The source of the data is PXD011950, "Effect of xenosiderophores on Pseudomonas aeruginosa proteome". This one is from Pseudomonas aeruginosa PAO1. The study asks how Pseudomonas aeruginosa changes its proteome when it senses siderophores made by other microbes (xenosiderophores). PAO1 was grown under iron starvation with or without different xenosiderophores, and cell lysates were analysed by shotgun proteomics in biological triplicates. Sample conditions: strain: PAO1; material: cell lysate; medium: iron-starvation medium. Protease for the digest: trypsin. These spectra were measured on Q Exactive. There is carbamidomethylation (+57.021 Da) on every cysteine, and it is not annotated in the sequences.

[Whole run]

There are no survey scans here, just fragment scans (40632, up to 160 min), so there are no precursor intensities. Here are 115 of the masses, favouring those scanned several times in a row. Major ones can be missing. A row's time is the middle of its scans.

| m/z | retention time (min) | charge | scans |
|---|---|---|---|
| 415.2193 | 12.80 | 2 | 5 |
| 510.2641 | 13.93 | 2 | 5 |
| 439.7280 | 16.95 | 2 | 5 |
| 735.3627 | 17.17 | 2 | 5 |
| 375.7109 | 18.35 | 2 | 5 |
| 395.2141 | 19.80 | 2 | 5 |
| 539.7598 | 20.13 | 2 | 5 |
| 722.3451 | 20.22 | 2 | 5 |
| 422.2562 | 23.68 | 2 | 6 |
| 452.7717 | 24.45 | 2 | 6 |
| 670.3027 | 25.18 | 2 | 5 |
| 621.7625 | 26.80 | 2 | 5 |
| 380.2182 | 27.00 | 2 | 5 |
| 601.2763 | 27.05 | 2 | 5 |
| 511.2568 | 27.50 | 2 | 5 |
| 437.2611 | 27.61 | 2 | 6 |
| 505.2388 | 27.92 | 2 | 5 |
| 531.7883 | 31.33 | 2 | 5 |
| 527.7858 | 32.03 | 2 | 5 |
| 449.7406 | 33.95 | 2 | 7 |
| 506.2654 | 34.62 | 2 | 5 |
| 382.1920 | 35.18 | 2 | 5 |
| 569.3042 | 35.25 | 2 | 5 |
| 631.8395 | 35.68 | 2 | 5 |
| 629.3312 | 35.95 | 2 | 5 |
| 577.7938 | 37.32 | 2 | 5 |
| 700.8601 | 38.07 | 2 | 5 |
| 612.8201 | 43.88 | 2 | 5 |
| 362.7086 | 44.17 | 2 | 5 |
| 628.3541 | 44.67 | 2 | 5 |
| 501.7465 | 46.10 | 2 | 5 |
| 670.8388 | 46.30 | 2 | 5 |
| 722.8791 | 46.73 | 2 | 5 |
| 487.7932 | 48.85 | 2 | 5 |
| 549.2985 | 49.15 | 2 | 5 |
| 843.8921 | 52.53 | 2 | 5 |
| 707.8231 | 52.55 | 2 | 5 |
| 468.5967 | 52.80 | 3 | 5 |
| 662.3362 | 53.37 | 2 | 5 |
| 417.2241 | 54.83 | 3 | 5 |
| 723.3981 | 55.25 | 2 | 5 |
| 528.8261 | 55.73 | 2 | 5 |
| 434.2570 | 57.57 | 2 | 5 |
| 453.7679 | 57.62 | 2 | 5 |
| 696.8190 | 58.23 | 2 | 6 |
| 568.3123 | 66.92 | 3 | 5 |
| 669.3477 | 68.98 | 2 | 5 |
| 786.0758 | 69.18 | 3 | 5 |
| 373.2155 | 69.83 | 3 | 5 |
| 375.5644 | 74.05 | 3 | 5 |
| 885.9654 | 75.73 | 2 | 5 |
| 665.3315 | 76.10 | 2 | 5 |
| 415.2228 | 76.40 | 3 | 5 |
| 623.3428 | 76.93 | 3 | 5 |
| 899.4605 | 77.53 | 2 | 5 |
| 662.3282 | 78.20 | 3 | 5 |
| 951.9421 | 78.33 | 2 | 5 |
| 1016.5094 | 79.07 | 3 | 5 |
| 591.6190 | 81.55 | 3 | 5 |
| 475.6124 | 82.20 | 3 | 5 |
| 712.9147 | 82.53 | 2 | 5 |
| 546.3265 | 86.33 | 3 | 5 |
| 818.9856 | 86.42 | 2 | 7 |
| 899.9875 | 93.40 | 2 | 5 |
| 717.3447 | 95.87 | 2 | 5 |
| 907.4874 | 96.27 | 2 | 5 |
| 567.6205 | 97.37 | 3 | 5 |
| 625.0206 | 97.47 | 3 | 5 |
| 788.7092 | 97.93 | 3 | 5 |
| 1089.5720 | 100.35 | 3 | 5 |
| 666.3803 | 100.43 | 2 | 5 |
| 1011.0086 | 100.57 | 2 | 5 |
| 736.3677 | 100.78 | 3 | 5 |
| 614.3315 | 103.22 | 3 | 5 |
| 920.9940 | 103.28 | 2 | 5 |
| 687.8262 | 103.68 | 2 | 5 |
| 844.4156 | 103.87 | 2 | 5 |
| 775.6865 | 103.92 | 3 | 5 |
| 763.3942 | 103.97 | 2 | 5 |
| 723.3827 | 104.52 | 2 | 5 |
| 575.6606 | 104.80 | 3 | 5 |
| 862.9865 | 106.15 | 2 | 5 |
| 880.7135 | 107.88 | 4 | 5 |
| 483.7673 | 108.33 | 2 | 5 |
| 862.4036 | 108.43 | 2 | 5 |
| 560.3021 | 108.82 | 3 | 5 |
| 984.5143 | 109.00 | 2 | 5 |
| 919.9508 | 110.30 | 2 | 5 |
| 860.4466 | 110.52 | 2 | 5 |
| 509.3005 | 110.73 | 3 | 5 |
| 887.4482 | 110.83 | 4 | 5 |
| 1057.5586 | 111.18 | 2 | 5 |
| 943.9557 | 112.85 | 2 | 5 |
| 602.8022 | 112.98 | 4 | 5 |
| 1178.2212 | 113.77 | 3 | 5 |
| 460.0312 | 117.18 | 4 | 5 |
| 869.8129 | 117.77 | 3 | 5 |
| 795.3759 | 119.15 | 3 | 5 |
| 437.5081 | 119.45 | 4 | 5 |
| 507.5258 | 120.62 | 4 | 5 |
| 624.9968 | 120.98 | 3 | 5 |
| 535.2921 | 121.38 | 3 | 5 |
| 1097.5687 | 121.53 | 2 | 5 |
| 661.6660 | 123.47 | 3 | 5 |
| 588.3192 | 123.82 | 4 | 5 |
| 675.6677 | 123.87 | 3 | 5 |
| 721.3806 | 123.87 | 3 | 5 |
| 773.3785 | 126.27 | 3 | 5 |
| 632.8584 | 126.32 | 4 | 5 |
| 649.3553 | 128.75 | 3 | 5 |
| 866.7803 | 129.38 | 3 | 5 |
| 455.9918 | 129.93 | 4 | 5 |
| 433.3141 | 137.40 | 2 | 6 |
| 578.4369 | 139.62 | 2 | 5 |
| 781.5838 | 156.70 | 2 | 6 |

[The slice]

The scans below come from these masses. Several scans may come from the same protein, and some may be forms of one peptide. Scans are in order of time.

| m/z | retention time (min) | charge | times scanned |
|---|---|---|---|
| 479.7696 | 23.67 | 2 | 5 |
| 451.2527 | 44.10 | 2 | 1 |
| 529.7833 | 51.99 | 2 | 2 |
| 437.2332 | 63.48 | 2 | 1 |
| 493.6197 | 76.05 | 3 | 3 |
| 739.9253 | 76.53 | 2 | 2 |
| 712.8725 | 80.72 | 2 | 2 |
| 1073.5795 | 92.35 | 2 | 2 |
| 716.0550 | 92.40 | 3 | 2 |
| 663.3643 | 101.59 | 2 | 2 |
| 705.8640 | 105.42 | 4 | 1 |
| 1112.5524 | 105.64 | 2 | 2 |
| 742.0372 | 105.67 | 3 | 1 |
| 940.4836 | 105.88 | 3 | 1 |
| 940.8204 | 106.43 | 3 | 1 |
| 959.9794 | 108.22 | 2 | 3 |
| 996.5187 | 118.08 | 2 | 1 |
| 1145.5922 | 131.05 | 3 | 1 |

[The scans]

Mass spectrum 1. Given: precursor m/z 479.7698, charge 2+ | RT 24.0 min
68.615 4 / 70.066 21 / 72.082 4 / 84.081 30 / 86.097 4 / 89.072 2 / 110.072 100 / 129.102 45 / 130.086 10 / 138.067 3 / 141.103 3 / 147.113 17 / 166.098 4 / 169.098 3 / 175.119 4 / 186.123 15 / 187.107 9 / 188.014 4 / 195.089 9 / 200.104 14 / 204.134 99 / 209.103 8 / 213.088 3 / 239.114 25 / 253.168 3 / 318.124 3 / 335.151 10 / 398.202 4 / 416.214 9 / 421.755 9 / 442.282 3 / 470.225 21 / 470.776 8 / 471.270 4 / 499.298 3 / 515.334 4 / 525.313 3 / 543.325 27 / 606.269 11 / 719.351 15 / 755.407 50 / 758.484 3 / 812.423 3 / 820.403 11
Call: LRATTPDGK
Confidence: 99%
Other possibilities: none
Fragment ions:
m/z 204.134: y2
m/z 755.407: b7
m/z 129.102: y1-H2O
m/z 84.081: K-NH3 immonium
m/z 543.325: b5
m/z 70.066: P immonium
m/z 147.113: y1
m/z 186.123: y2-H2O
m/z 130.086: y1-NH3
m/z 187.107: y2-NH3
m/z 416.214: y4
m/z 398.202: y4-H2O
m/z 86.097: L/I immonium
m/z 515.334: a5
m/z 525.313: b5-H2O
m/z 253.168: b2-NH3
m/z 812.423: b8
m/z 442.282: b4
m/z 213.088: PD internal

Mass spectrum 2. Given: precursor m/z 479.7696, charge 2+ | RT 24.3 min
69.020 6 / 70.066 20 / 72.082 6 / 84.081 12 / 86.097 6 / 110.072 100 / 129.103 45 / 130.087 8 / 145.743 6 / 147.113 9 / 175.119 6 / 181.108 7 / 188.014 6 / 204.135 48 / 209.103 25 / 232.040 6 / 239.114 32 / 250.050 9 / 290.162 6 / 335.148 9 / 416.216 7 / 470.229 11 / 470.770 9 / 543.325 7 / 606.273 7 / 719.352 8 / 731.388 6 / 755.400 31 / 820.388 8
Same precursor as scan 1 and at about the same time. The peaks in common include that scan's b5, b7, y1, y2 and y4.
Call: LRATTPDGK
Confidence: 90%
Other possibilities: none
Fragment ions:
m/z 204.135: y2
m/z 129.103: y1-H2O
m/z 755.400: b7
m/z 70.066: P immonium
m/z 84.081: K-NH3 immonium
m/z 147.113: y1
m/z 470.770: prec-H2O++
m/z 130.087: y1-NH3
m/z 543.325: b5
m/z 416.216: y4
m/z 86.097: L/I immonium

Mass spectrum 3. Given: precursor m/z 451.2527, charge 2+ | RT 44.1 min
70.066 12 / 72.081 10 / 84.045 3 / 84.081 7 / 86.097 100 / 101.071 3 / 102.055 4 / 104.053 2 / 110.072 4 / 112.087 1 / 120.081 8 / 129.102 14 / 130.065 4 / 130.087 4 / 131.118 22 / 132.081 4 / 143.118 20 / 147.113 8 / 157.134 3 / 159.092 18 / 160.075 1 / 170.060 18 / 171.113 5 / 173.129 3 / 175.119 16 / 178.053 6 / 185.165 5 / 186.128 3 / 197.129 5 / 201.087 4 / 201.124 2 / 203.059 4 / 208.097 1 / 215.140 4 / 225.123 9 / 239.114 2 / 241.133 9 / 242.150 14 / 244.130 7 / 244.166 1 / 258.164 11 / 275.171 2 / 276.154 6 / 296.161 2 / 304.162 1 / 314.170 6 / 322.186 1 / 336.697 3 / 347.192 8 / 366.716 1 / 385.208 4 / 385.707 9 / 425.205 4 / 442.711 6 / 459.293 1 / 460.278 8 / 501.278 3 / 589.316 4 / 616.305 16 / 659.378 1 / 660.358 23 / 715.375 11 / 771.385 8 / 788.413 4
Call: LQAELAEK
Confidence: 99%
Other possibilities: none
Fragment ions:
m/z 86.097: L/I immonium
m/z 660.358: y6
m/z 129.102: y1-H2O
m/z 242.150: b2
m/z 225.123: b2-NH3
m/z 385.707: y7-H2O++
m/z 147.113: y1
m/z 460.278: y4
m/z 771.385: y7-NH3
m/z 347.192: y3
m/z 84.081: K-NH3 immonium
m/z 276.154: y2
m/z 314.170: AEL internal
m/z 385.208: AELA internal
m/z 425.205: b4-NH3
m/z 201.087: AE internal
m/z 130.087: y1-NH3
m/z 102.055: E immonium
m/z 788.413: y7
m/z 589.316: y5
m/z 84.045: E-H2O immonium
m/z 101.071: Q immonium
m/z 296.161: b3-NH3

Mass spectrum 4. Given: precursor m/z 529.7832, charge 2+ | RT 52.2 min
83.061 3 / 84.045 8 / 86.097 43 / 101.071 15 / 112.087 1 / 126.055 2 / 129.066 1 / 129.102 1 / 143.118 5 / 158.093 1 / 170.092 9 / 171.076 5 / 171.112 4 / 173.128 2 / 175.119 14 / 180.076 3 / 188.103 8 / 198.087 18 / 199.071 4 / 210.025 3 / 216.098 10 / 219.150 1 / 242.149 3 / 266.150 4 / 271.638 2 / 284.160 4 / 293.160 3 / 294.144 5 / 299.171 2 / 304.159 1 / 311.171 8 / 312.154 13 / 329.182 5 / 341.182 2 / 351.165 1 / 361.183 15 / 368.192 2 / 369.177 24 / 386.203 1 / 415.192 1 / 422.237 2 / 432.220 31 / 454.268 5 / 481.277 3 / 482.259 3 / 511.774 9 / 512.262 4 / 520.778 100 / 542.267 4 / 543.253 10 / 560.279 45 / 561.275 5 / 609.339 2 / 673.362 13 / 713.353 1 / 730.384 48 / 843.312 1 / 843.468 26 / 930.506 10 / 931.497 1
Call: QSLGLQAGER
Confidence: 99%
Other possibilities: none
Fragment ions:
m/z 520.778: prec-H2O++
m/z 730.384: y7
m/z 560.279: y5
m/z 86.097: L/I immonium
m/z 432.220: y4
m/z 843.468: y8
m/z 369.177: b4-NH3
m/z 198.087: b2-H2O
m/z 101.071: a1
m/z 361.183: y3
m/z 175.119: y1
m/z 673.362: y6
m/z 312.154: b3-NH3
m/z 543.253: y5-NH3
m/z 216.098: b2
m/z 930.506: y9
m/z 84.045: E-H2O immonium
m/z 188.103: a2
m/z 311.171: b3-H2O
m/z 143.118: LG-CO internal
m/z 329.182: b3
m/z 199.071: b2-NH3
m/z 171.112: LG internal
m/z 542.267: y5-H2O
m/z 481.277: b5-H2O
m/z 482.259: b5-NH3
m/z 242.149: LQ internal
m/z 271.638: y5-H2O++
m/z 299.171: GLQ internal
m/z 368.192: b4-H2O
m/z 422.237: y8++
m/z 609.339: b6-H2O
m/z 713.353: y7-NH3
m/z 112.087: R-NH3 immonium
m/z 129.066: AG internal
m/z 415.192: y4-NH3
m/z 158.093: y1-NH3
m/z 386.203: b4
m/z 304.159: y2

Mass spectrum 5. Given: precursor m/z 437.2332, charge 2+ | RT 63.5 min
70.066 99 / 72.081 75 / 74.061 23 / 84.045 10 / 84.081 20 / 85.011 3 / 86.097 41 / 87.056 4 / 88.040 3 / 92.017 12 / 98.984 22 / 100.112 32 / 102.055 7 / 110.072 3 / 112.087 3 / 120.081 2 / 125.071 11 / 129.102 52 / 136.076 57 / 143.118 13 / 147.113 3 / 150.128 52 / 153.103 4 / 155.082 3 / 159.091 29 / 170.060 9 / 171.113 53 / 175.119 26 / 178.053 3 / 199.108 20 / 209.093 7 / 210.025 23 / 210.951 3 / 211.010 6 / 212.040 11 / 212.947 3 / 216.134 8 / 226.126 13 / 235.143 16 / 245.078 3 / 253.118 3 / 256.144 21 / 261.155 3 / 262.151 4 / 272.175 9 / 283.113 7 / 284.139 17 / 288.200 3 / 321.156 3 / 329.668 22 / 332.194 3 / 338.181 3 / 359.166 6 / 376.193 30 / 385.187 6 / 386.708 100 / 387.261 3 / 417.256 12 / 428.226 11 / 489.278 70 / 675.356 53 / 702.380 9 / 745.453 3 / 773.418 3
Call: TPWLNSR
Confidence: 99%
Other possibilities: none
Fragment ions:
m/z 386.708: y6++
m/z 70.066: P immonium
m/z 489.278: y4
m/z 675.356: y5
m/z 171.113: a2
m/z 86.097: L/I immonium
m/z 376.193: y3
m/z 159.091: W immonium
m/z 175.119: y1
m/z 74.061: a1
m/z 329.668: y5-NH3++
m/z 256.144: PW-CO internal
m/z 199.108: b2
m/z 284.139: PW internal
m/z 428.226: prec-H2O++
m/z 359.166: y3-NH3
m/z 385.187: b3
m/z 87.056: N immonium
m/z 262.151: y2
m/z 112.087: R-NH3 immonium
m/z 338.181: y5++

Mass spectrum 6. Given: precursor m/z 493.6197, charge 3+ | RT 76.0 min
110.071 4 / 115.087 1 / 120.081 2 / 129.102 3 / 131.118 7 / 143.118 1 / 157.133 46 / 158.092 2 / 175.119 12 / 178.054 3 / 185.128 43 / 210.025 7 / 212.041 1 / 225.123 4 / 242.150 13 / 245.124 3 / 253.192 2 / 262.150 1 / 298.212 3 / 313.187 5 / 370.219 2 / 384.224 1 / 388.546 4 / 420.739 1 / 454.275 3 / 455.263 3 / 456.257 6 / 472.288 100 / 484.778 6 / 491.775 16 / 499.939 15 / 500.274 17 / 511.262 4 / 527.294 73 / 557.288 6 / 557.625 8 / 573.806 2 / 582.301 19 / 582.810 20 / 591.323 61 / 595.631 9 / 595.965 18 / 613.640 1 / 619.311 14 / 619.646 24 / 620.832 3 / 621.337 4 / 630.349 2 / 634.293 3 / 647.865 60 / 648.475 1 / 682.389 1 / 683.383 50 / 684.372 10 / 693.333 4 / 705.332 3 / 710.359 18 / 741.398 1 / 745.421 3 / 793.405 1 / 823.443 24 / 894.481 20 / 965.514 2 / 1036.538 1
Call: LALQAAARPDPLSR
Confidence: 99%
Other possibilities: none
Fragment ions:
m/z 472.288: y4
m/z 527.294: y10++
m/z 591.323: y11++
m/z 647.865: y12++
m/z 683.383: y13++
m/z 157.133: a2
m/z 185.128: b2
m/z 823.443: y7-NH3
m/z 582.810: y11-NH3++
m/z 894.481: y8-NH3
m/z 491.775: y9++
m/z 242.150: LQ internal
m/z 175.119: y1
m/z 684.372: y6
m/z 456.257: y8++
m/z 313.187: ALQ internal
m/z 245.124: y2-NH3
m/z 455.263: y4-NH3
m/z 454.275: y4-H2O
m/z 298.212: b3
m/z 158.092: y1-NH3
m/z 370.219: AAAR internal
m/z 965.514: y9-NH3
m/z 384.224: ALQA internal
m/z 420.739: y7++
m/z 262.150: y2

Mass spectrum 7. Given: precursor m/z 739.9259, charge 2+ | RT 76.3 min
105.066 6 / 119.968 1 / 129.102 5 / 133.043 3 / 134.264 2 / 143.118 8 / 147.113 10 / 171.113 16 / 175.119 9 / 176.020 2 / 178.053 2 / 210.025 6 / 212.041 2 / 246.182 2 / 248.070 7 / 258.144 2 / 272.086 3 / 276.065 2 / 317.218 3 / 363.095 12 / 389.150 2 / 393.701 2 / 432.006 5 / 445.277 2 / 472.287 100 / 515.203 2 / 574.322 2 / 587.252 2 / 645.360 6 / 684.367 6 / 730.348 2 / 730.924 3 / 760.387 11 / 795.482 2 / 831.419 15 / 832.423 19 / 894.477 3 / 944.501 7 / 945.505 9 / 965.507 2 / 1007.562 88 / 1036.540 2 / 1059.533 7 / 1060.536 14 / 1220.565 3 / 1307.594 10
Same neutral mass as scan 6, at another charge and at about the same time. Shared peaks include that scan's y1, y4 and y6.
Call: LALQAAARPDPLSR
Confidence: 60%
Other possibilities: another sequence or form, 40%
Fragment ions:
m/z 472.287: y4
m/z 1007.562: b10
m/z 175.119: y1
m/z 684.367: y6
m/z 730.924: prec-H2O++
m/z 894.477: y8-NH3
m/z 965.507: y9-NH3
m/z 795.482: b8
Probable co-eluting peptide: VASCDLADAEQAVK (2+, m/z 738.85): y1 147.113, b2 171.113, y2 246.182, b3 258.144, y3 317.218, y4 445.277, y5 574.322, y6 645.360, y7 760.387, y8 831.419, y9 944.501, y10 1059.533

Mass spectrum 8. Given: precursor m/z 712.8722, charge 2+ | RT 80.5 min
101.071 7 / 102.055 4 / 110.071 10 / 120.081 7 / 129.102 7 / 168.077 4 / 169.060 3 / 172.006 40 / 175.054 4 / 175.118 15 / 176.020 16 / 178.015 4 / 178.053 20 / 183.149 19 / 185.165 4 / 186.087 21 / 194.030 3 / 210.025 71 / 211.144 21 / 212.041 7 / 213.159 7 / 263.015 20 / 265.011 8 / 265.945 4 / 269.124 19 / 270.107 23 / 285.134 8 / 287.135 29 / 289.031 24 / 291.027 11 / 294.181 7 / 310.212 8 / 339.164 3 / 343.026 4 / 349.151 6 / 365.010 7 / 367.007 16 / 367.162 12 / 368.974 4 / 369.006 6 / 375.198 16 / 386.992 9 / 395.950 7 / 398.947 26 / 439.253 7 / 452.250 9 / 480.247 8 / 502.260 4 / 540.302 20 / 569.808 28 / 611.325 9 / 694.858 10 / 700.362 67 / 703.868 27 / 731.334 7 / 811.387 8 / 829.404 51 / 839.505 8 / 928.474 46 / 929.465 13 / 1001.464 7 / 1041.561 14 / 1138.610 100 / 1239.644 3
Call: QGTPLVEPLDAER
Confidence: 99%
Other possibilities: none
Fragment ions:
m/z 1138.610: y10
m/z 700.362: y6
m/z 829.404: y7
m/z 928.474: y8
m/z 287.135: b3
m/z 569.808: y10++
m/z 703.868: prec-H2O++
m/z 270.107: b3-NH3
m/z 186.087: b2
m/z 211.144: PL internal
m/z 183.149: PL-CO internal
m/z 269.124: b3-H2O
m/z 375.198: y3
m/z 175.118: y1
m/z 1041.561: y9
m/z 367.162: b4-NH3
m/z 611.325: y11-H2O++
m/z 811.387: y7-H2O
m/z 310.212: PLV internal
m/z 480.247: b5-NH3
m/z 439.253: PLVE internal
m/z 213.159: LV internal
m/z 101.071: a1
m/z 168.077: b2-H2O
m/z 102.055: E immonium
m/z 185.165: LV-CO internal
m/z 169.060: b2-NH3

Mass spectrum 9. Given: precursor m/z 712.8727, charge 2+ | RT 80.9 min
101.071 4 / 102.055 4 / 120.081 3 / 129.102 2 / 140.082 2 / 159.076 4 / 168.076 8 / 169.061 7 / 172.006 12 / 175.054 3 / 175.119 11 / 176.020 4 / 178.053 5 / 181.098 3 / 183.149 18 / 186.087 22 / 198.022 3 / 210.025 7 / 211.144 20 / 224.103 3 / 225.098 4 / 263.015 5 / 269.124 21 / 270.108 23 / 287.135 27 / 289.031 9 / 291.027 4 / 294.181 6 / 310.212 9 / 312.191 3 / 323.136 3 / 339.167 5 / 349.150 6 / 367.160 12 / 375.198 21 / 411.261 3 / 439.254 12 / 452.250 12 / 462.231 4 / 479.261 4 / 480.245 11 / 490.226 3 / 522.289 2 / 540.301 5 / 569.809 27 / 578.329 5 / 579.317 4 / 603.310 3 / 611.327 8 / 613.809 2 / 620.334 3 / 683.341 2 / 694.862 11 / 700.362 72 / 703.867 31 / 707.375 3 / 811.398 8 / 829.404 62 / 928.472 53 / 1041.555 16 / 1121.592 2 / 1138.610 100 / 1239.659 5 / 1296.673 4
The same precursor as scan 8 and at about the same time. Recurring here: that scan's y1, y3, y6, y7, y8, y9, y10 and y10++.
Call: QGTPLVEPLDAER
Confidence: 99%
Other possibilities: none
Fragment ions:
m/z 1138.610: y10
m/z 700.362: y6
m/z 829.404: y7
m/z 928.472: y8
m/z 703.867: prec-H2O++
m/z 287.135: b3
m/z 569.809: y10++
m/z 270.108: b3-NH3
m/z 186.087: b2
m/z 375.198: y3
m/z 269.124: b3-H2O
m/z 211.144: PL internal
m/z 183.149: PL-CO internal
m/z 1041.555: y9
m/z 439.254: PLVE internal
m/z 367.160: b4-NH3
m/z 480.245: b5-NH3
m/z 175.119: y1
m/z 310.212: PLV internal
m/z 611.327: y11-H2O++
m/z 811.398: y7-H2O
m/z 168.076: b2-H2O
m/z 169.061: b2-NH3
m/z 294.181: TPL-H2O internal
m/z 1239.659: y11
m/z 578.329: b6-H2O
m/z 479.261: b5-H2O
m/z 102.055: E immonium
m/z 579.317: b6-NH3
m/z 101.071: a1
m/z 1296.673: y12
m/z 159.076: GT internal
m/z 490.226: y4
m/z 620.334: y11++
m/z 411.261: TPLV internal
m/z 707.375: b7-H2O
m/z 603.310: y5
m/z 312.191: TPL internal
m/z 1121.592: b11
m/z 683.341: y6-NH3

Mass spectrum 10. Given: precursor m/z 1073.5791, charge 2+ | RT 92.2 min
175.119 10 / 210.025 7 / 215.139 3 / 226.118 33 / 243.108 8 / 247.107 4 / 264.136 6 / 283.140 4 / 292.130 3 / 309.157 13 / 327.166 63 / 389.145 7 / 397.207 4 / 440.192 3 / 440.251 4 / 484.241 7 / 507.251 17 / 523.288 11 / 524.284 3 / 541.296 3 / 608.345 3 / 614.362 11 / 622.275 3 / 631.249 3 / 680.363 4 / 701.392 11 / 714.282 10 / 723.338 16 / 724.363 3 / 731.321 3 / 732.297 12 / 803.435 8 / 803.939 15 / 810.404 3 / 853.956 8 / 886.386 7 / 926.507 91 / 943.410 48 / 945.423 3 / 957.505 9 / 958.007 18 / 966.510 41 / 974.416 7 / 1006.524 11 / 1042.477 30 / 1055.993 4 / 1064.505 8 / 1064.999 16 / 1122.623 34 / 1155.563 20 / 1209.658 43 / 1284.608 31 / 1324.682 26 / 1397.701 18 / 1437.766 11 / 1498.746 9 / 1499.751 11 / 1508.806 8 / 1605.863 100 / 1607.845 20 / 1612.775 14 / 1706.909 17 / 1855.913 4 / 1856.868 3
Call: LTPQTPALDSPVPQSPTLQR
Confidence: 99%
Other possibilities: none
Fragment ions:
m/z 1605.863: y15
m/z 926.507: y8
m/z 327.166: TPQ internal
m/z 1209.658: y11
m/z 966.510: y18++
m/z 1122.623: y10
m/z 226.118: PQ internal
m/z 1324.682: y12
m/z 958.007: y18-NH3++
m/z 1706.909: y16
m/z 803.939: y15++ isotope
m/z 309.157: TPQ-H2O internal
m/z 614.362: y5
m/z 701.392: y6
m/z 1437.766: y13
m/z 523.288: b5-H2O
m/z 1006.524: b10-H2O
m/z 175.119: y1
m/z 957.505: y18-H2O++
m/z 1508.806: y14
m/z 853.956: y16++
m/z 803.435: y15++
m/z 484.241: PALDS internal
m/z 440.251: b4
m/z 397.207: PALD internal
m/z 541.296: b5
m/z 215.139: b2
Probable co-eluting peptide: QYNQNTIEIVGYTDSTGSR (2+, m/z 1073.51): b2 292.130, y5 507.251, y6 622.275, y8 886.386, y9 943.410, y10 1042.477, y11 1155.563, y12 1284.608, y14 1498.746, y15 1612.775

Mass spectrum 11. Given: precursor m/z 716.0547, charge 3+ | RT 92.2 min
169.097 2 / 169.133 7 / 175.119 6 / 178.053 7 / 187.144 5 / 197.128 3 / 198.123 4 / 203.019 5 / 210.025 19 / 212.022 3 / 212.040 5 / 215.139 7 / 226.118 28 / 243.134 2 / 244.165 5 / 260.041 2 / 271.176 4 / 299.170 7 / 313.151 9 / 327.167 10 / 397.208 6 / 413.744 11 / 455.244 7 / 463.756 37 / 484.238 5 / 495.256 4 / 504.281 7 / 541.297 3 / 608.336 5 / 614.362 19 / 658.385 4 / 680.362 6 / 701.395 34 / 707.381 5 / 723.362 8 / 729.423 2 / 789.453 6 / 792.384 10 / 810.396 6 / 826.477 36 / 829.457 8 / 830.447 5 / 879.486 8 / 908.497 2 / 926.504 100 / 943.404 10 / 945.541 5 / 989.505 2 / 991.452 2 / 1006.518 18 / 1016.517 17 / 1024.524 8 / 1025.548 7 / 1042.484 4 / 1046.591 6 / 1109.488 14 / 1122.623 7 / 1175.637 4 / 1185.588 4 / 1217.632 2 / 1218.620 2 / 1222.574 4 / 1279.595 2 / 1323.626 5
Same neutral mass as scan 10, in a different charge state and at about the same time. Recurring here: that scan's b2, b5, y1, y5, y6, y8 and y10.
Call: LTPQTPALDSPVPQSPTLQR
Confidence: 90%
Other possibilities: none
Fragment ions:
m/z 926.504: y8
m/z 463.756: y8++
m/z 701.395: y6
m/z 226.118: PQ internal
m/z 614.362: y5
m/z 1006.518: b10-H2O
m/z 327.167: TPQ internal
m/z 313.151: PQS internal
m/z 1024.524: b10
m/z 829.457: y7
m/z 215.139: b2
m/z 1122.623: y10
m/z 299.170: y5-NH3++
m/z 455.244: y8-NH3++
m/z 504.281: y9-H2O++
m/z 397.208: PALD internal
m/z 175.119: y1
m/z 608.336: PQTPAL internal
m/z 484.238: PALDS internal
m/z 187.144: a2
m/z 495.256: PQTPA internal
m/z 198.123: PQ-CO internal
m/z 541.297: b5
m/z 197.128: b2-H2O
m/z 169.097: PA internal
m/z 908.497: y8-H2O

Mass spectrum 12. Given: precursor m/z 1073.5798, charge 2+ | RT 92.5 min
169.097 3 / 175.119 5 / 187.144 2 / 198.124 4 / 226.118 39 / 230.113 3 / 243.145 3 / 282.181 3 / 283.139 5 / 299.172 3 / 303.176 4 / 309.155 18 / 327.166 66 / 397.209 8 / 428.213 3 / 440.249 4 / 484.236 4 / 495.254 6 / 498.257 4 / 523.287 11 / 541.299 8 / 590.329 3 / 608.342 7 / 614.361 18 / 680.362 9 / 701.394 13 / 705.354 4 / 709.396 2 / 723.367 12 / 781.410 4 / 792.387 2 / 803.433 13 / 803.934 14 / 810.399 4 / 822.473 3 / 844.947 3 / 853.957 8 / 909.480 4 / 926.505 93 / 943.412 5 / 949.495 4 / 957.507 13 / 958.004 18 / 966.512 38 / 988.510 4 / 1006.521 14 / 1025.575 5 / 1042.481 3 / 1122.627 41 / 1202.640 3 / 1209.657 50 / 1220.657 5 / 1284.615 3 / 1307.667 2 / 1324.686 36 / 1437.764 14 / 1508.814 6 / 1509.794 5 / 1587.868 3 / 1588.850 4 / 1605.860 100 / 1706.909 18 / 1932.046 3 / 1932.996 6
The same precursor as scan 10 and at about the same time. Recurring here: that scan's y12, y13, y14, y15, y15++, y16, y16++ and y18++.
Call: LTPQTPALDSPVPQSPTLQR
Confidence: 99%
Other possibilities: none
Fragment ions:
m/z 1605.860: y15
m/z 926.505: y8
m/z 327.166: TPQ internal
m/z 1209.657: y11
m/z 1122.627: y10
m/z 226.118: PQ internal
m/z 966.512: y18++
m/z 1324.686: y12
m/z 1706.909: y16
m/z 614.361: y5
m/z 309.155: TPQ-H2O internal
m/z 958.004: y18-NH3++
m/z 803.934: y15++ isotope
m/z 1437.764: y13
m/z 1006.521: b10-H2O
m/z 803.433: y15++
m/z 957.507: y18-H2O++
m/z 701.394: y6
m/z 523.287: b5-H2O
m/z 541.299: b5
m/z 853.957: y16++
m/z 397.209: PALD internal
m/z 608.342: PQTPAL internal
m/z 1508.814: y14
m/z 495.254: PQTPA internal
m/z 175.119: y1
m/z 1220.657: b12
m/z 1025.575: y9
m/z 303.176: y2
m/z 198.124: PQ-CO internal
m/z 440.249: b4
m/z 909.480: y8-NH3
m/z 844.947: y16-H2O++
m/z 428.213: TPQT internal
m/z 230.113: QT internal
m/z 1202.640: b12-H2O
m/z 169.097: PA internal
m/z 282.181: PAL internal
m/z 822.473: b8
m/z 187.144: a2
m/z 1307.667: y12-NH3

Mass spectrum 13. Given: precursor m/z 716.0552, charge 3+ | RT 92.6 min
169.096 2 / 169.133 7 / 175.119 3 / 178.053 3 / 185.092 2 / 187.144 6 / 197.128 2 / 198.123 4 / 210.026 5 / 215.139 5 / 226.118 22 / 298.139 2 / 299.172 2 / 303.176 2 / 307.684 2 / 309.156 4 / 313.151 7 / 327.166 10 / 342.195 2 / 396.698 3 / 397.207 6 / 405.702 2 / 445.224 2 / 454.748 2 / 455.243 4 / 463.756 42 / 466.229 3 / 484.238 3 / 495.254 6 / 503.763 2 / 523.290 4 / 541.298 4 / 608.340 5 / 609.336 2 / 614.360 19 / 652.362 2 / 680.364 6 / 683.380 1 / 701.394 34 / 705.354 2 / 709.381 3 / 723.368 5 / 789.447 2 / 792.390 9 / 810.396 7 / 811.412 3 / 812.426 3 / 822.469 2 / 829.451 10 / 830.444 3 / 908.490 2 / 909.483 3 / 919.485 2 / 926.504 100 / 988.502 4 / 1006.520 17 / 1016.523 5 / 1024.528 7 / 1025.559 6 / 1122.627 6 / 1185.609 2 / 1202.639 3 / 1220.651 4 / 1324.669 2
Same neutral mass as scan 10, at another charge and at about the same time. Recurring here: scan 10's b2, b5, y1, y5, y6, y8 and y10.
Call: LTPQTPALDSPVPQSPTLQR
Confidence: 99%
Other possibilities: none
Fragment ions:
m/z 926.504: y8
m/z 463.756: y8++
m/z 701.394: y6
m/z 226.118: PQ internal
m/z 614.360: y5
m/z 1006.520: b10-H2O
m/z 829.451: y7
m/z 327.166: TPQ internal
m/z 313.151: PQS internal
m/z 1024.528: b10
m/z 1122.627: y10
m/z 397.207: PALD internal
m/z 187.144: a2
m/z 495.254: PQTPA internal
m/z 215.139: b2
m/z 608.340: PQTPAL internal
m/z 541.298: b5
m/z 455.243: y8-NH3++
m/z 198.123: PQ-CO internal
m/z 1220.651: b12
m/z 523.290: b5-H2O
m/z 309.156: TPQ-H2O internal
m/z 484.238: PALDS internal
m/z 1202.639: b12-H2O
m/z 812.426: y7-NH3
m/z 709.381: b7
m/z 175.119: y1
m/z 909.483: y8-NH3
m/z 454.748: y8-H2O++
m/z 822.469: b8
m/z 908.490: y8-H2O
m/z 342.195: y6-H2O++
m/z 919.485: b9-H2O
m/z 303.176: y2
m/z 299.172: y5-NH3++
m/z 185.092: SP internal
m/z 169.096: PA internal
m/z 307.684: y5++
m/z 197.128: b2-H2O
m/z 683.380: y6-H2O

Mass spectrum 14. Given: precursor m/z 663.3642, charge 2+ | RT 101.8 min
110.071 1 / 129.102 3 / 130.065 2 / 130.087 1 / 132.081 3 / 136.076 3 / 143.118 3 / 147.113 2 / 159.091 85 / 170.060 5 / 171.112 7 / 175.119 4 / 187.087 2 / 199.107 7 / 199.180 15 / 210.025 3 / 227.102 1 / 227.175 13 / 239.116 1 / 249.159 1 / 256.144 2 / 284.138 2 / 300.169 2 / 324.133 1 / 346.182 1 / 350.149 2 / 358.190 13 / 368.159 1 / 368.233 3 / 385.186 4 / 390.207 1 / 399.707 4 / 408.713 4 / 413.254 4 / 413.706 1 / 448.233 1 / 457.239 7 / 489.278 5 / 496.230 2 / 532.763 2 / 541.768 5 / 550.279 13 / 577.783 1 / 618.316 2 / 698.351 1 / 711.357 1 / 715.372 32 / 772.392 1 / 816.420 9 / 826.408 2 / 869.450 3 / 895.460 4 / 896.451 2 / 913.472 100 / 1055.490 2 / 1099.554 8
Call: LLWPTPEVNTR
Confidence: 99%
Other possibilities: none
Fragment ions:
m/z 913.472: y8
m/z 159.091: W immonium
m/z 715.372: y6
m/z 199.180: a2
m/z 227.175: b2
m/z 358.190: y6++
m/z 550.279: y9++
m/z 816.420: y7
m/z 1099.554: y9
m/z 171.112: PT-CO internal
m/z 199.107: PT internal
m/z 457.239: y8++
m/z 489.278: y4
m/z 541.768: y9-NH3++
m/z 385.186: WPT internal
m/z 413.254: b3
m/z 895.460: y8-H2O
m/z 408.713: y7++
m/z 399.707: y7-H2O++
m/z 175.119: y1
m/z 896.451: y8-NH3
m/z 284.138: WP internal
m/z 618.316: y5
m/z 300.169: LW internal
m/z 256.144: WP-CO internal
m/z 390.207: y3
m/z 698.351: y6-NH3
m/z 227.102: PE internal
m/z 448.233: y8-H2O++

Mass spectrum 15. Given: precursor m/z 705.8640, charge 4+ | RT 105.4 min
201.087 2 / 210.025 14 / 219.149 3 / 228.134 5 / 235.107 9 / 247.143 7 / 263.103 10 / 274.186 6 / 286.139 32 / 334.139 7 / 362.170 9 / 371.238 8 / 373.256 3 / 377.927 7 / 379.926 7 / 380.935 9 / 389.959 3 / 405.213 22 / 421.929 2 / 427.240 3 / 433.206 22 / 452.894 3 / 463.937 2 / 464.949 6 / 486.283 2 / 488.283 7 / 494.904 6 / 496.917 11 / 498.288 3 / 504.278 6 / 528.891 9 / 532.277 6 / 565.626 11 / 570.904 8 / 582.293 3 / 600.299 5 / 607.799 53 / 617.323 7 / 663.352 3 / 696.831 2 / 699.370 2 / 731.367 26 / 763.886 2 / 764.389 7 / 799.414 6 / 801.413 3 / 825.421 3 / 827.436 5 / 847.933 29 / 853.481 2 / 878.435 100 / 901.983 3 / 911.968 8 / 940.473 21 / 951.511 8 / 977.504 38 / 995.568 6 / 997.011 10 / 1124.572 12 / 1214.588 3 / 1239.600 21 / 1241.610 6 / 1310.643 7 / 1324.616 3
Call: AEQASLVQLGGAPAETWDQPRKDVPR at M+1
Confidence: 75%
Other possibilities: AEQASLVQ(deam)LGGAPAETWDQPRKDVPR, 10%
Deamidation and a 13C precursor both add about 1 Da.
Fragment ions, assuming the first:
m/z 847.933: y14++
m/z 940.473: y17++
m/z 565.626: y14+++
m/z 997.011: y18++
m/z 371.238: y3
m/z 911.968: y16++
m/z 764.389: y12++ isotope
m/z 799.414: y13++
m/z 995.568: y8
m/z 600.299: b6
m/z 827.436: b8
m/z 582.293: b6-H2O
m/z 498.288: y8++
m/z 699.370: b7
m/z 201.087: b2
m/z 763.886: y12++

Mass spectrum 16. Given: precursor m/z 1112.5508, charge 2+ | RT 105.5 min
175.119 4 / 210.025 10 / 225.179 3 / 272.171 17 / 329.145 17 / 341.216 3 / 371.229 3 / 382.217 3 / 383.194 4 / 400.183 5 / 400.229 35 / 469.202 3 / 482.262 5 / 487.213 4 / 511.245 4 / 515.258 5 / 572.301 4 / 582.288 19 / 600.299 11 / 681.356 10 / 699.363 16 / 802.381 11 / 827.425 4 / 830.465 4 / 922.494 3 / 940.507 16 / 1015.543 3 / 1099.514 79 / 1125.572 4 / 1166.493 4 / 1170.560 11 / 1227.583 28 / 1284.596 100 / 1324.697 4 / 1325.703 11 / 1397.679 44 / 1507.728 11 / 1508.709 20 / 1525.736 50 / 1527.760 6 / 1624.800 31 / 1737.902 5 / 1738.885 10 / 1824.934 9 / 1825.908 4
Call: AEQASLVQLGGAPAETWDQPR
Confidence: 99%
Other possibilities: none
Fragment ions:
m/z 1284.596: y12
m/z 1099.514: y9
m/z 1525.736: y14
m/z 1397.679: y13
m/z 400.229: y3
m/z 1624.800: y15
m/z 1227.583: y11
m/z 1508.709: y14-NH3
m/z 582.288: b6-H2O
m/z 272.171: y2
m/z 329.145: b3
m/z 699.363: b7
m/z 940.507: b9
m/z 1170.560: y10
m/z 600.299: b6
m/z 802.381: y6
m/z 1507.728: y14-H2O
m/z 681.356: b7-H2O
m/z 1824.934: y17
m/z 515.258: y4
m/z 400.183: b4
m/z 1737.902: y16
m/z 827.425: b8
m/z 175.119: y1
m/z 1125.572: b12
m/z 487.213: b5
m/z 572.301: a6
m/z 922.494: b9-H2O
m/z 469.202: b5-H2O
m/z 382.217: y3-H2O
m/z 341.216: LVQ internal
m/z 371.229: ASLV internal

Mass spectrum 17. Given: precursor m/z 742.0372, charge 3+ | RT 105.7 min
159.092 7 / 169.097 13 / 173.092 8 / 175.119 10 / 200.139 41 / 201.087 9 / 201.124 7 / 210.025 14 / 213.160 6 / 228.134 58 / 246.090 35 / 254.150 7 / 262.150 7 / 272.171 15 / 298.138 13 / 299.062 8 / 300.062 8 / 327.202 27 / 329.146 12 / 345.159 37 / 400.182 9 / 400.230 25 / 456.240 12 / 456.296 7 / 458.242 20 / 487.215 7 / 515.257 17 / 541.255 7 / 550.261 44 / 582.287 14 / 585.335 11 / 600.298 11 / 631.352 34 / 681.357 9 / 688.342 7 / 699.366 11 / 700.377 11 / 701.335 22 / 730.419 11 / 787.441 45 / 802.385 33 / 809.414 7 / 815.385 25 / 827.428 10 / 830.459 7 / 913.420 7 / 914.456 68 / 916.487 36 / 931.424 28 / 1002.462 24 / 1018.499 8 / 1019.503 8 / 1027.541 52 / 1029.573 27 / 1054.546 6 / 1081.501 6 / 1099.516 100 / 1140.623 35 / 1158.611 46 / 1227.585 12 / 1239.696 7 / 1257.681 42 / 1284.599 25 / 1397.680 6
Same neutral mass as scan 16, in a different charge state and at about the same time. Recurring here: scan 16's y2, y3, y4, y6, y9, y11, y12 and y13.
Call: AEQASLVQLGGAPAETWDQPR
Confidence: 99%
Other possibilities: none
Fragment ions:
m/z 1099.516: y9
m/z 228.134: LGG internal
m/z 550.261: y9++
m/z 802.385: y6
m/z 931.424: y7
m/z 400.230: y3
m/z 1284.599: y12
m/z 1002.462: y8
m/z 701.335: y5
m/z 515.257: y4
m/z 272.171: y2
m/z 582.287: b6-H2O
m/z 298.138: PAE internal
m/z 329.146: b3
m/z 1227.585: y11
m/z 600.298: b6
m/z 699.366: b7
m/z 175.119: y1
m/z 827.428: b8
m/z 400.182: b4
m/z 201.087: b2
m/z 681.357: b7-H2O
m/z 173.092: a2
m/z 159.092: W immonium
m/z 541.255: y9-H2O++
m/z 913.420: y7-H2O
m/z 487.215: b5
m/z 809.414: b8-H2O
m/z 1081.501: y9-H2O
m/z 1397.680: y13
m/z 1054.546: b11
Probable co-eluting peptide: MNVLIVDDEPLAR (2+, m/z 742.89): b2 246.090, b3 345.159, y4 456.296, b4 458.242, y5 585.335, y7 815.385, y8 914.456, y9 1027.541, y10 1140.623, y11 1239.696

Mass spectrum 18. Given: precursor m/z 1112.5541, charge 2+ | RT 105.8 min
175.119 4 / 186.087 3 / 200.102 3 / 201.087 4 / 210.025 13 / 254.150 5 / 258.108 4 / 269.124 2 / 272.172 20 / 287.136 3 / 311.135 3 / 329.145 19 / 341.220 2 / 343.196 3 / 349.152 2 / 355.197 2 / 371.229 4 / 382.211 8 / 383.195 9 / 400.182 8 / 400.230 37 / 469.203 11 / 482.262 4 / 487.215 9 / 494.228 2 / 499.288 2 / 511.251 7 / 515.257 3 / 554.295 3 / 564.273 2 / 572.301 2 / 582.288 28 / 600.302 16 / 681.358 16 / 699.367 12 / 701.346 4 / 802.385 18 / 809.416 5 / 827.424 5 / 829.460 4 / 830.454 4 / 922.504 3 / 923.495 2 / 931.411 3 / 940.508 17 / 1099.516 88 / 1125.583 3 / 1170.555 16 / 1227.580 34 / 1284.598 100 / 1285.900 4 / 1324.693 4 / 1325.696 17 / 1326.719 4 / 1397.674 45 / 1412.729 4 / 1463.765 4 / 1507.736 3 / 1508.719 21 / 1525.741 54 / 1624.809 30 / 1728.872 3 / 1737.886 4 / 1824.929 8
The same neutral mass as scan 17, in a different charge state and at about the same time. Recurring here: that scan's y2, y3, y4, y6, y9, y11, y12 and y13.
Call: AEQASLVQLGGAPAETWDQPR
Confidence: 99%
Other possibilities: none
Fragment ions:
m/z 1284.598: y12
m/z 1099.516: y9
m/z 1525.741: y14
m/z 1397.674: y13
m/z 400.230: y3
m/z 1227.580: y11
m/z 1624.809: y15
m/z 582.288: b6-H2O
m/z 1508.719: y14-NH3
m/z 272.172: y2
m/z 329.145: b3
m/z 802.385: y6
m/z 940.508: b9
m/z 600.302: b6
m/z 1170.555: y10
m/z 681.358: b7-H2O
m/z 699.367: b7
m/z 469.203: b5-H2O
m/z 487.215: b5
m/z 400.182: b4
m/z 1824.929: y17
m/z 809.416: b8-H2O
m/z 827.424: b8
m/z 371.229: ASLV internal
m/z 1737.886: y16
m/z 201.087: b2
m/z 258.108: EQ internal
m/z 175.119: y1
m/z 200.102: QA internal
m/z 515.257: y4
m/z 186.087: GGA internal
m/z 1125.583: b12
m/z 1507.736: y14-H2O
m/z 287.136: QAS internal
m/z 311.135: b3-H2O
m/z 922.504: b9-H2O
m/z 572.301: a6
m/z 341.220: LVQ internal
m/z 269.124: QAS-H2O internal

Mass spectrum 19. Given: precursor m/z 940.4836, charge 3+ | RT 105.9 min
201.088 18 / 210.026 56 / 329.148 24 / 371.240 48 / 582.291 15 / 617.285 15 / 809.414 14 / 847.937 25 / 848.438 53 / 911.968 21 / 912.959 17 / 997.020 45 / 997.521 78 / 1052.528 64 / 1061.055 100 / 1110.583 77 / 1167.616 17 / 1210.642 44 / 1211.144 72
Compared with scan 17, this peptide measures about 595.34 Da heavier. Recurring here: scan 17's b2 and b3. Shifted by that mass, divided by the ion's charge: scan 17's y9++ to 847.937 (y14++ here).
Call: AEQASLVQLGGAPAETWDQPRKDVPR
Confidence: 90%
Other possibilities: none
Fragment ions:
m/z 1061.055: y19++
m/z 997.521: b10
m/z 1211.144: y22++ isotope
m/z 1052.528: y19-NH3++
m/z 371.240: y3
m/z 997.020: y18++
m/z 1210.642: y22++
m/z 847.937: y14++
m/z 329.148: b3
m/z 911.968: y16++
m/z 201.088: b2
m/z 1167.616: b22++
m/z 582.291: b6-H2O
m/z 809.414: b8-H2O

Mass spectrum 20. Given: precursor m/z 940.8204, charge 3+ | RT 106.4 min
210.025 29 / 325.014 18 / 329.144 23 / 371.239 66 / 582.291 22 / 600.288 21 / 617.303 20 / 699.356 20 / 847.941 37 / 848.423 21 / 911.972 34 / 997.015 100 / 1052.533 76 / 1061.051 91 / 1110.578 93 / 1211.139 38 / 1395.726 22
Call: AEQASLVQLGGAPAETWDQPRKDVPR at M+1
Confidence: 90%
Other possibilities: none
Fragment ions:
m/z 997.015: y18++
m/z 1110.578: y20++
m/z 1061.051: y19++
m/z 1052.533: y19-NH3++
m/z 371.239: y3
m/z 847.941: y14++
m/z 911.972: y16++
m/z 329.144: b3
m/z 582.291: b6-H2O
m/z 600.288: b6
m/z 699.356: b7

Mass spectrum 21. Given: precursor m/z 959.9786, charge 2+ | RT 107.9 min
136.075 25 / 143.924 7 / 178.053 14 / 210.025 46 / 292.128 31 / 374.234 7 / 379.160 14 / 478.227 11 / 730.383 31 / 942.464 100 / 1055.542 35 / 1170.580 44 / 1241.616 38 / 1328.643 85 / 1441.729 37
Call: VSYQLSADLPDLQQADR
Confidence: 90%
Other possibilities: none
Fragment ions:
m/z 942.464: y8
m/z 1328.643: y12
m/z 1170.580: y10
m/z 1241.616: y11
m/z 1441.729: y13
m/z 1055.542: y9
m/z 292.128: YQ internal
m/z 730.383: y6
m/z 136.075: Y immonium
m/z 379.160: SYQ internal
m/z 478.227: b4

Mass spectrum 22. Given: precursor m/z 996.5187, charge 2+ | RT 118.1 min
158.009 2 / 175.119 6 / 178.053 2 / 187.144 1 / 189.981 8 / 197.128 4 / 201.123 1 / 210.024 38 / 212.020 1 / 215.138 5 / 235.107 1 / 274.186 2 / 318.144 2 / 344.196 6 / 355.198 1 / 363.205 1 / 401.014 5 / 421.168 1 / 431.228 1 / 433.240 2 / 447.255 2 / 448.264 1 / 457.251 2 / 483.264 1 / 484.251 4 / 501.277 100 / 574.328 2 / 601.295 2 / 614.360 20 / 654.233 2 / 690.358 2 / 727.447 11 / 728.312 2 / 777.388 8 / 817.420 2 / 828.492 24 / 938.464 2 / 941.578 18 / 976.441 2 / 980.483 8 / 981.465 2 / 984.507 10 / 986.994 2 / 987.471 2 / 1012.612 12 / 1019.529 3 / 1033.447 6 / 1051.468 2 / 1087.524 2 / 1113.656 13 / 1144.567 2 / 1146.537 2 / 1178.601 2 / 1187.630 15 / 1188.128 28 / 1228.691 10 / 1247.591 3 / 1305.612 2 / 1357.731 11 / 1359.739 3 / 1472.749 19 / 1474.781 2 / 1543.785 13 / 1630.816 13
Call: LTFSADEDTALTLIPTQR
Confidence: 99%
Other possibilities: none
Fragment ions:
m/z 501.277: y4
m/z 828.492: y7
m/z 614.360: y5
m/z 1472.749: y13
m/z 941.578: y8
m/z 1630.816: y15
m/z 1543.785: y14
m/z 1113.656: y10
m/z 1012.612: y9
m/z 1357.731: y12
m/z 727.447: y6
m/z 1228.691: y11
m/z 175.119: y1
m/z 344.196: b3-H2O
m/z 1033.447: b10-H2O
m/z 215.138: b2
m/z 484.251: y4-NH3
m/z 197.128: b2-H2O
m/z 1247.591: b12-H2O
m/z 1051.468: b10
m/z 1146.537: b11-H2O
m/z 421.168: FSAD internal
m/z 187.144: a2
m/z 431.228: b4-H2O
m/z 483.264: y4-H2O
m/z 235.107: FS internal

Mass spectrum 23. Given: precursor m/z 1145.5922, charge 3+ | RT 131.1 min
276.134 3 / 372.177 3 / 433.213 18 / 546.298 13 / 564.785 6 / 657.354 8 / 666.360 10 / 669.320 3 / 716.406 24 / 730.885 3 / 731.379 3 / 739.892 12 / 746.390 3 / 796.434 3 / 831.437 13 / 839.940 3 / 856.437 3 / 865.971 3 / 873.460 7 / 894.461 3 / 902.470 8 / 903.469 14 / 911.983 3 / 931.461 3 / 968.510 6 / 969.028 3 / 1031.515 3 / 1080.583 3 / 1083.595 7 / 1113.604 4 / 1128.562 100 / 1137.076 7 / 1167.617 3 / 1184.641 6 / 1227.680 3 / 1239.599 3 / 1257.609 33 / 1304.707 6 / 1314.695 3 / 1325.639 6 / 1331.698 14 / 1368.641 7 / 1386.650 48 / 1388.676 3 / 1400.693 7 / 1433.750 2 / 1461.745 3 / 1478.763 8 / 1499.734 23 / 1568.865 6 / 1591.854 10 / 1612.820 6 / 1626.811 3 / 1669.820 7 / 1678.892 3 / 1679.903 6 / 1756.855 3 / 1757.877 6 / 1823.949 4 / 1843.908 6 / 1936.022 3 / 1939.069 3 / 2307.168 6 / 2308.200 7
Call: QFAAGERLPLTFFLSSGLLEEPEADGILGSNR
Confidence: 99%
Other possibilities: none
Fragment ions:
m/z 1128.562: y11
m/z 1386.650: y13
m/z 1257.609: y12
m/z 716.406: y7
m/z 1499.734: y14
m/z 433.213: y4
m/z 1331.698: b12
m/z 903.469: b17-NH3++
m/z 831.437: y8
m/z 546.298: y5
m/z 739.892: b13++
m/z 666.360: b12++
m/z 1591.854: b14
m/z 902.470: y9
m/z 657.354: b12-H2O++
m/z 1478.763: b13
m/z 1083.595: b10
m/z 873.460: b8
m/z 1669.820: y16
m/z 1368.641: y13-H2O
m/z 1184.641: b11
m/z 968.510: b18++
m/z 564.785: y11++
m/z 2307.168: b21
m/z 1843.908: y18
m/z 1612.820: y15
m/z 1031.515: y10
m/z 839.940: b15++
m/z 276.134: b2
m/z 731.379: b13-NH3++
m/z 1388.676: b26++
m/z 372.177: b7-NH3++
m/z 1936.022: b18
m/z 796.434: b14++
m/z 1461.745: b13-NH3
m/z 1167.617: b11-NH3
m/z 856.437: b8-NH3
m/z 730.885: b13-H2O++
m/z 1678.892: b15
m/z 1239.599: y12-H2O
m/z 1756.855: y17
m/z 1314.695: b12-NH3
m/z 911.983: b17++
m/z 1080.583: b20-H2O++

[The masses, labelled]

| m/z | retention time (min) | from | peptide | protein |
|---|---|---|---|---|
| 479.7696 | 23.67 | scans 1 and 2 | LRATTPDGK | fes |
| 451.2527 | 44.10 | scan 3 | LQAELAEK | fes |
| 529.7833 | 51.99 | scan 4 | QSLGLQAGER | fes |
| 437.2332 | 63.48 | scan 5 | TPWLNSR | fes |
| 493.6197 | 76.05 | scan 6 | LALQAAARPDPLSR | fes |
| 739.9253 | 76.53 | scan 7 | LALQAAARPDPLSR (uncertain) | fes, if the peptide is right |
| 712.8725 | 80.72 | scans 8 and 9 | QGTPLVEPLDAER | fes |
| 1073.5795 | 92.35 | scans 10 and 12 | LTPQTPALDSPVPQSPTLQR | a variant or close relative of fes |
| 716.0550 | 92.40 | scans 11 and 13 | LTPQTPALDSPVPQSPTLQR | a variant or close relative of fes |
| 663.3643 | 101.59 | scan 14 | LLWPTPEVNTR | fes |
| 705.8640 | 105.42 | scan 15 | AEQASLVQLGGAPAETWDQPRKDVPR at M+1 (uncertain) | fes |
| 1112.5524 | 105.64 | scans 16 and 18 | AEQASLVQLGGAPAETWDQPR | fes |
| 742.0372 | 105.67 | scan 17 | AEQASLVQLGGAPAETWDQPR | fes |
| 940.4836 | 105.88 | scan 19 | AEQASLVQLGGAPAETWDQPRKDVPR | fes |
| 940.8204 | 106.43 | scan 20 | AEQASLVQLGGAPAETWDQPRKDVPR at M+1 | fes |
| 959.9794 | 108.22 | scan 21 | VSYQLSADLPDLQQADR | fes |
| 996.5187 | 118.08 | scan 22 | LTFSADEDTALTLIPTQR | fes |
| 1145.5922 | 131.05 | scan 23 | QFAAGERLPLTFFLSSGLLEEPEADGILGSNR | a variant or close relative of fes |

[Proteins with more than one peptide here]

- Scans 1, 2, 3, 4, 5, 6, 8, 9, 10, 11, 12, 13, 14, 15, 16, 17, 18, 19, 20, 21, 22 and 23: 13 peptides of Enterochelin esterase (fes, A0A5E5QUT1) or of its close relatives. Scan 7 may belong here too.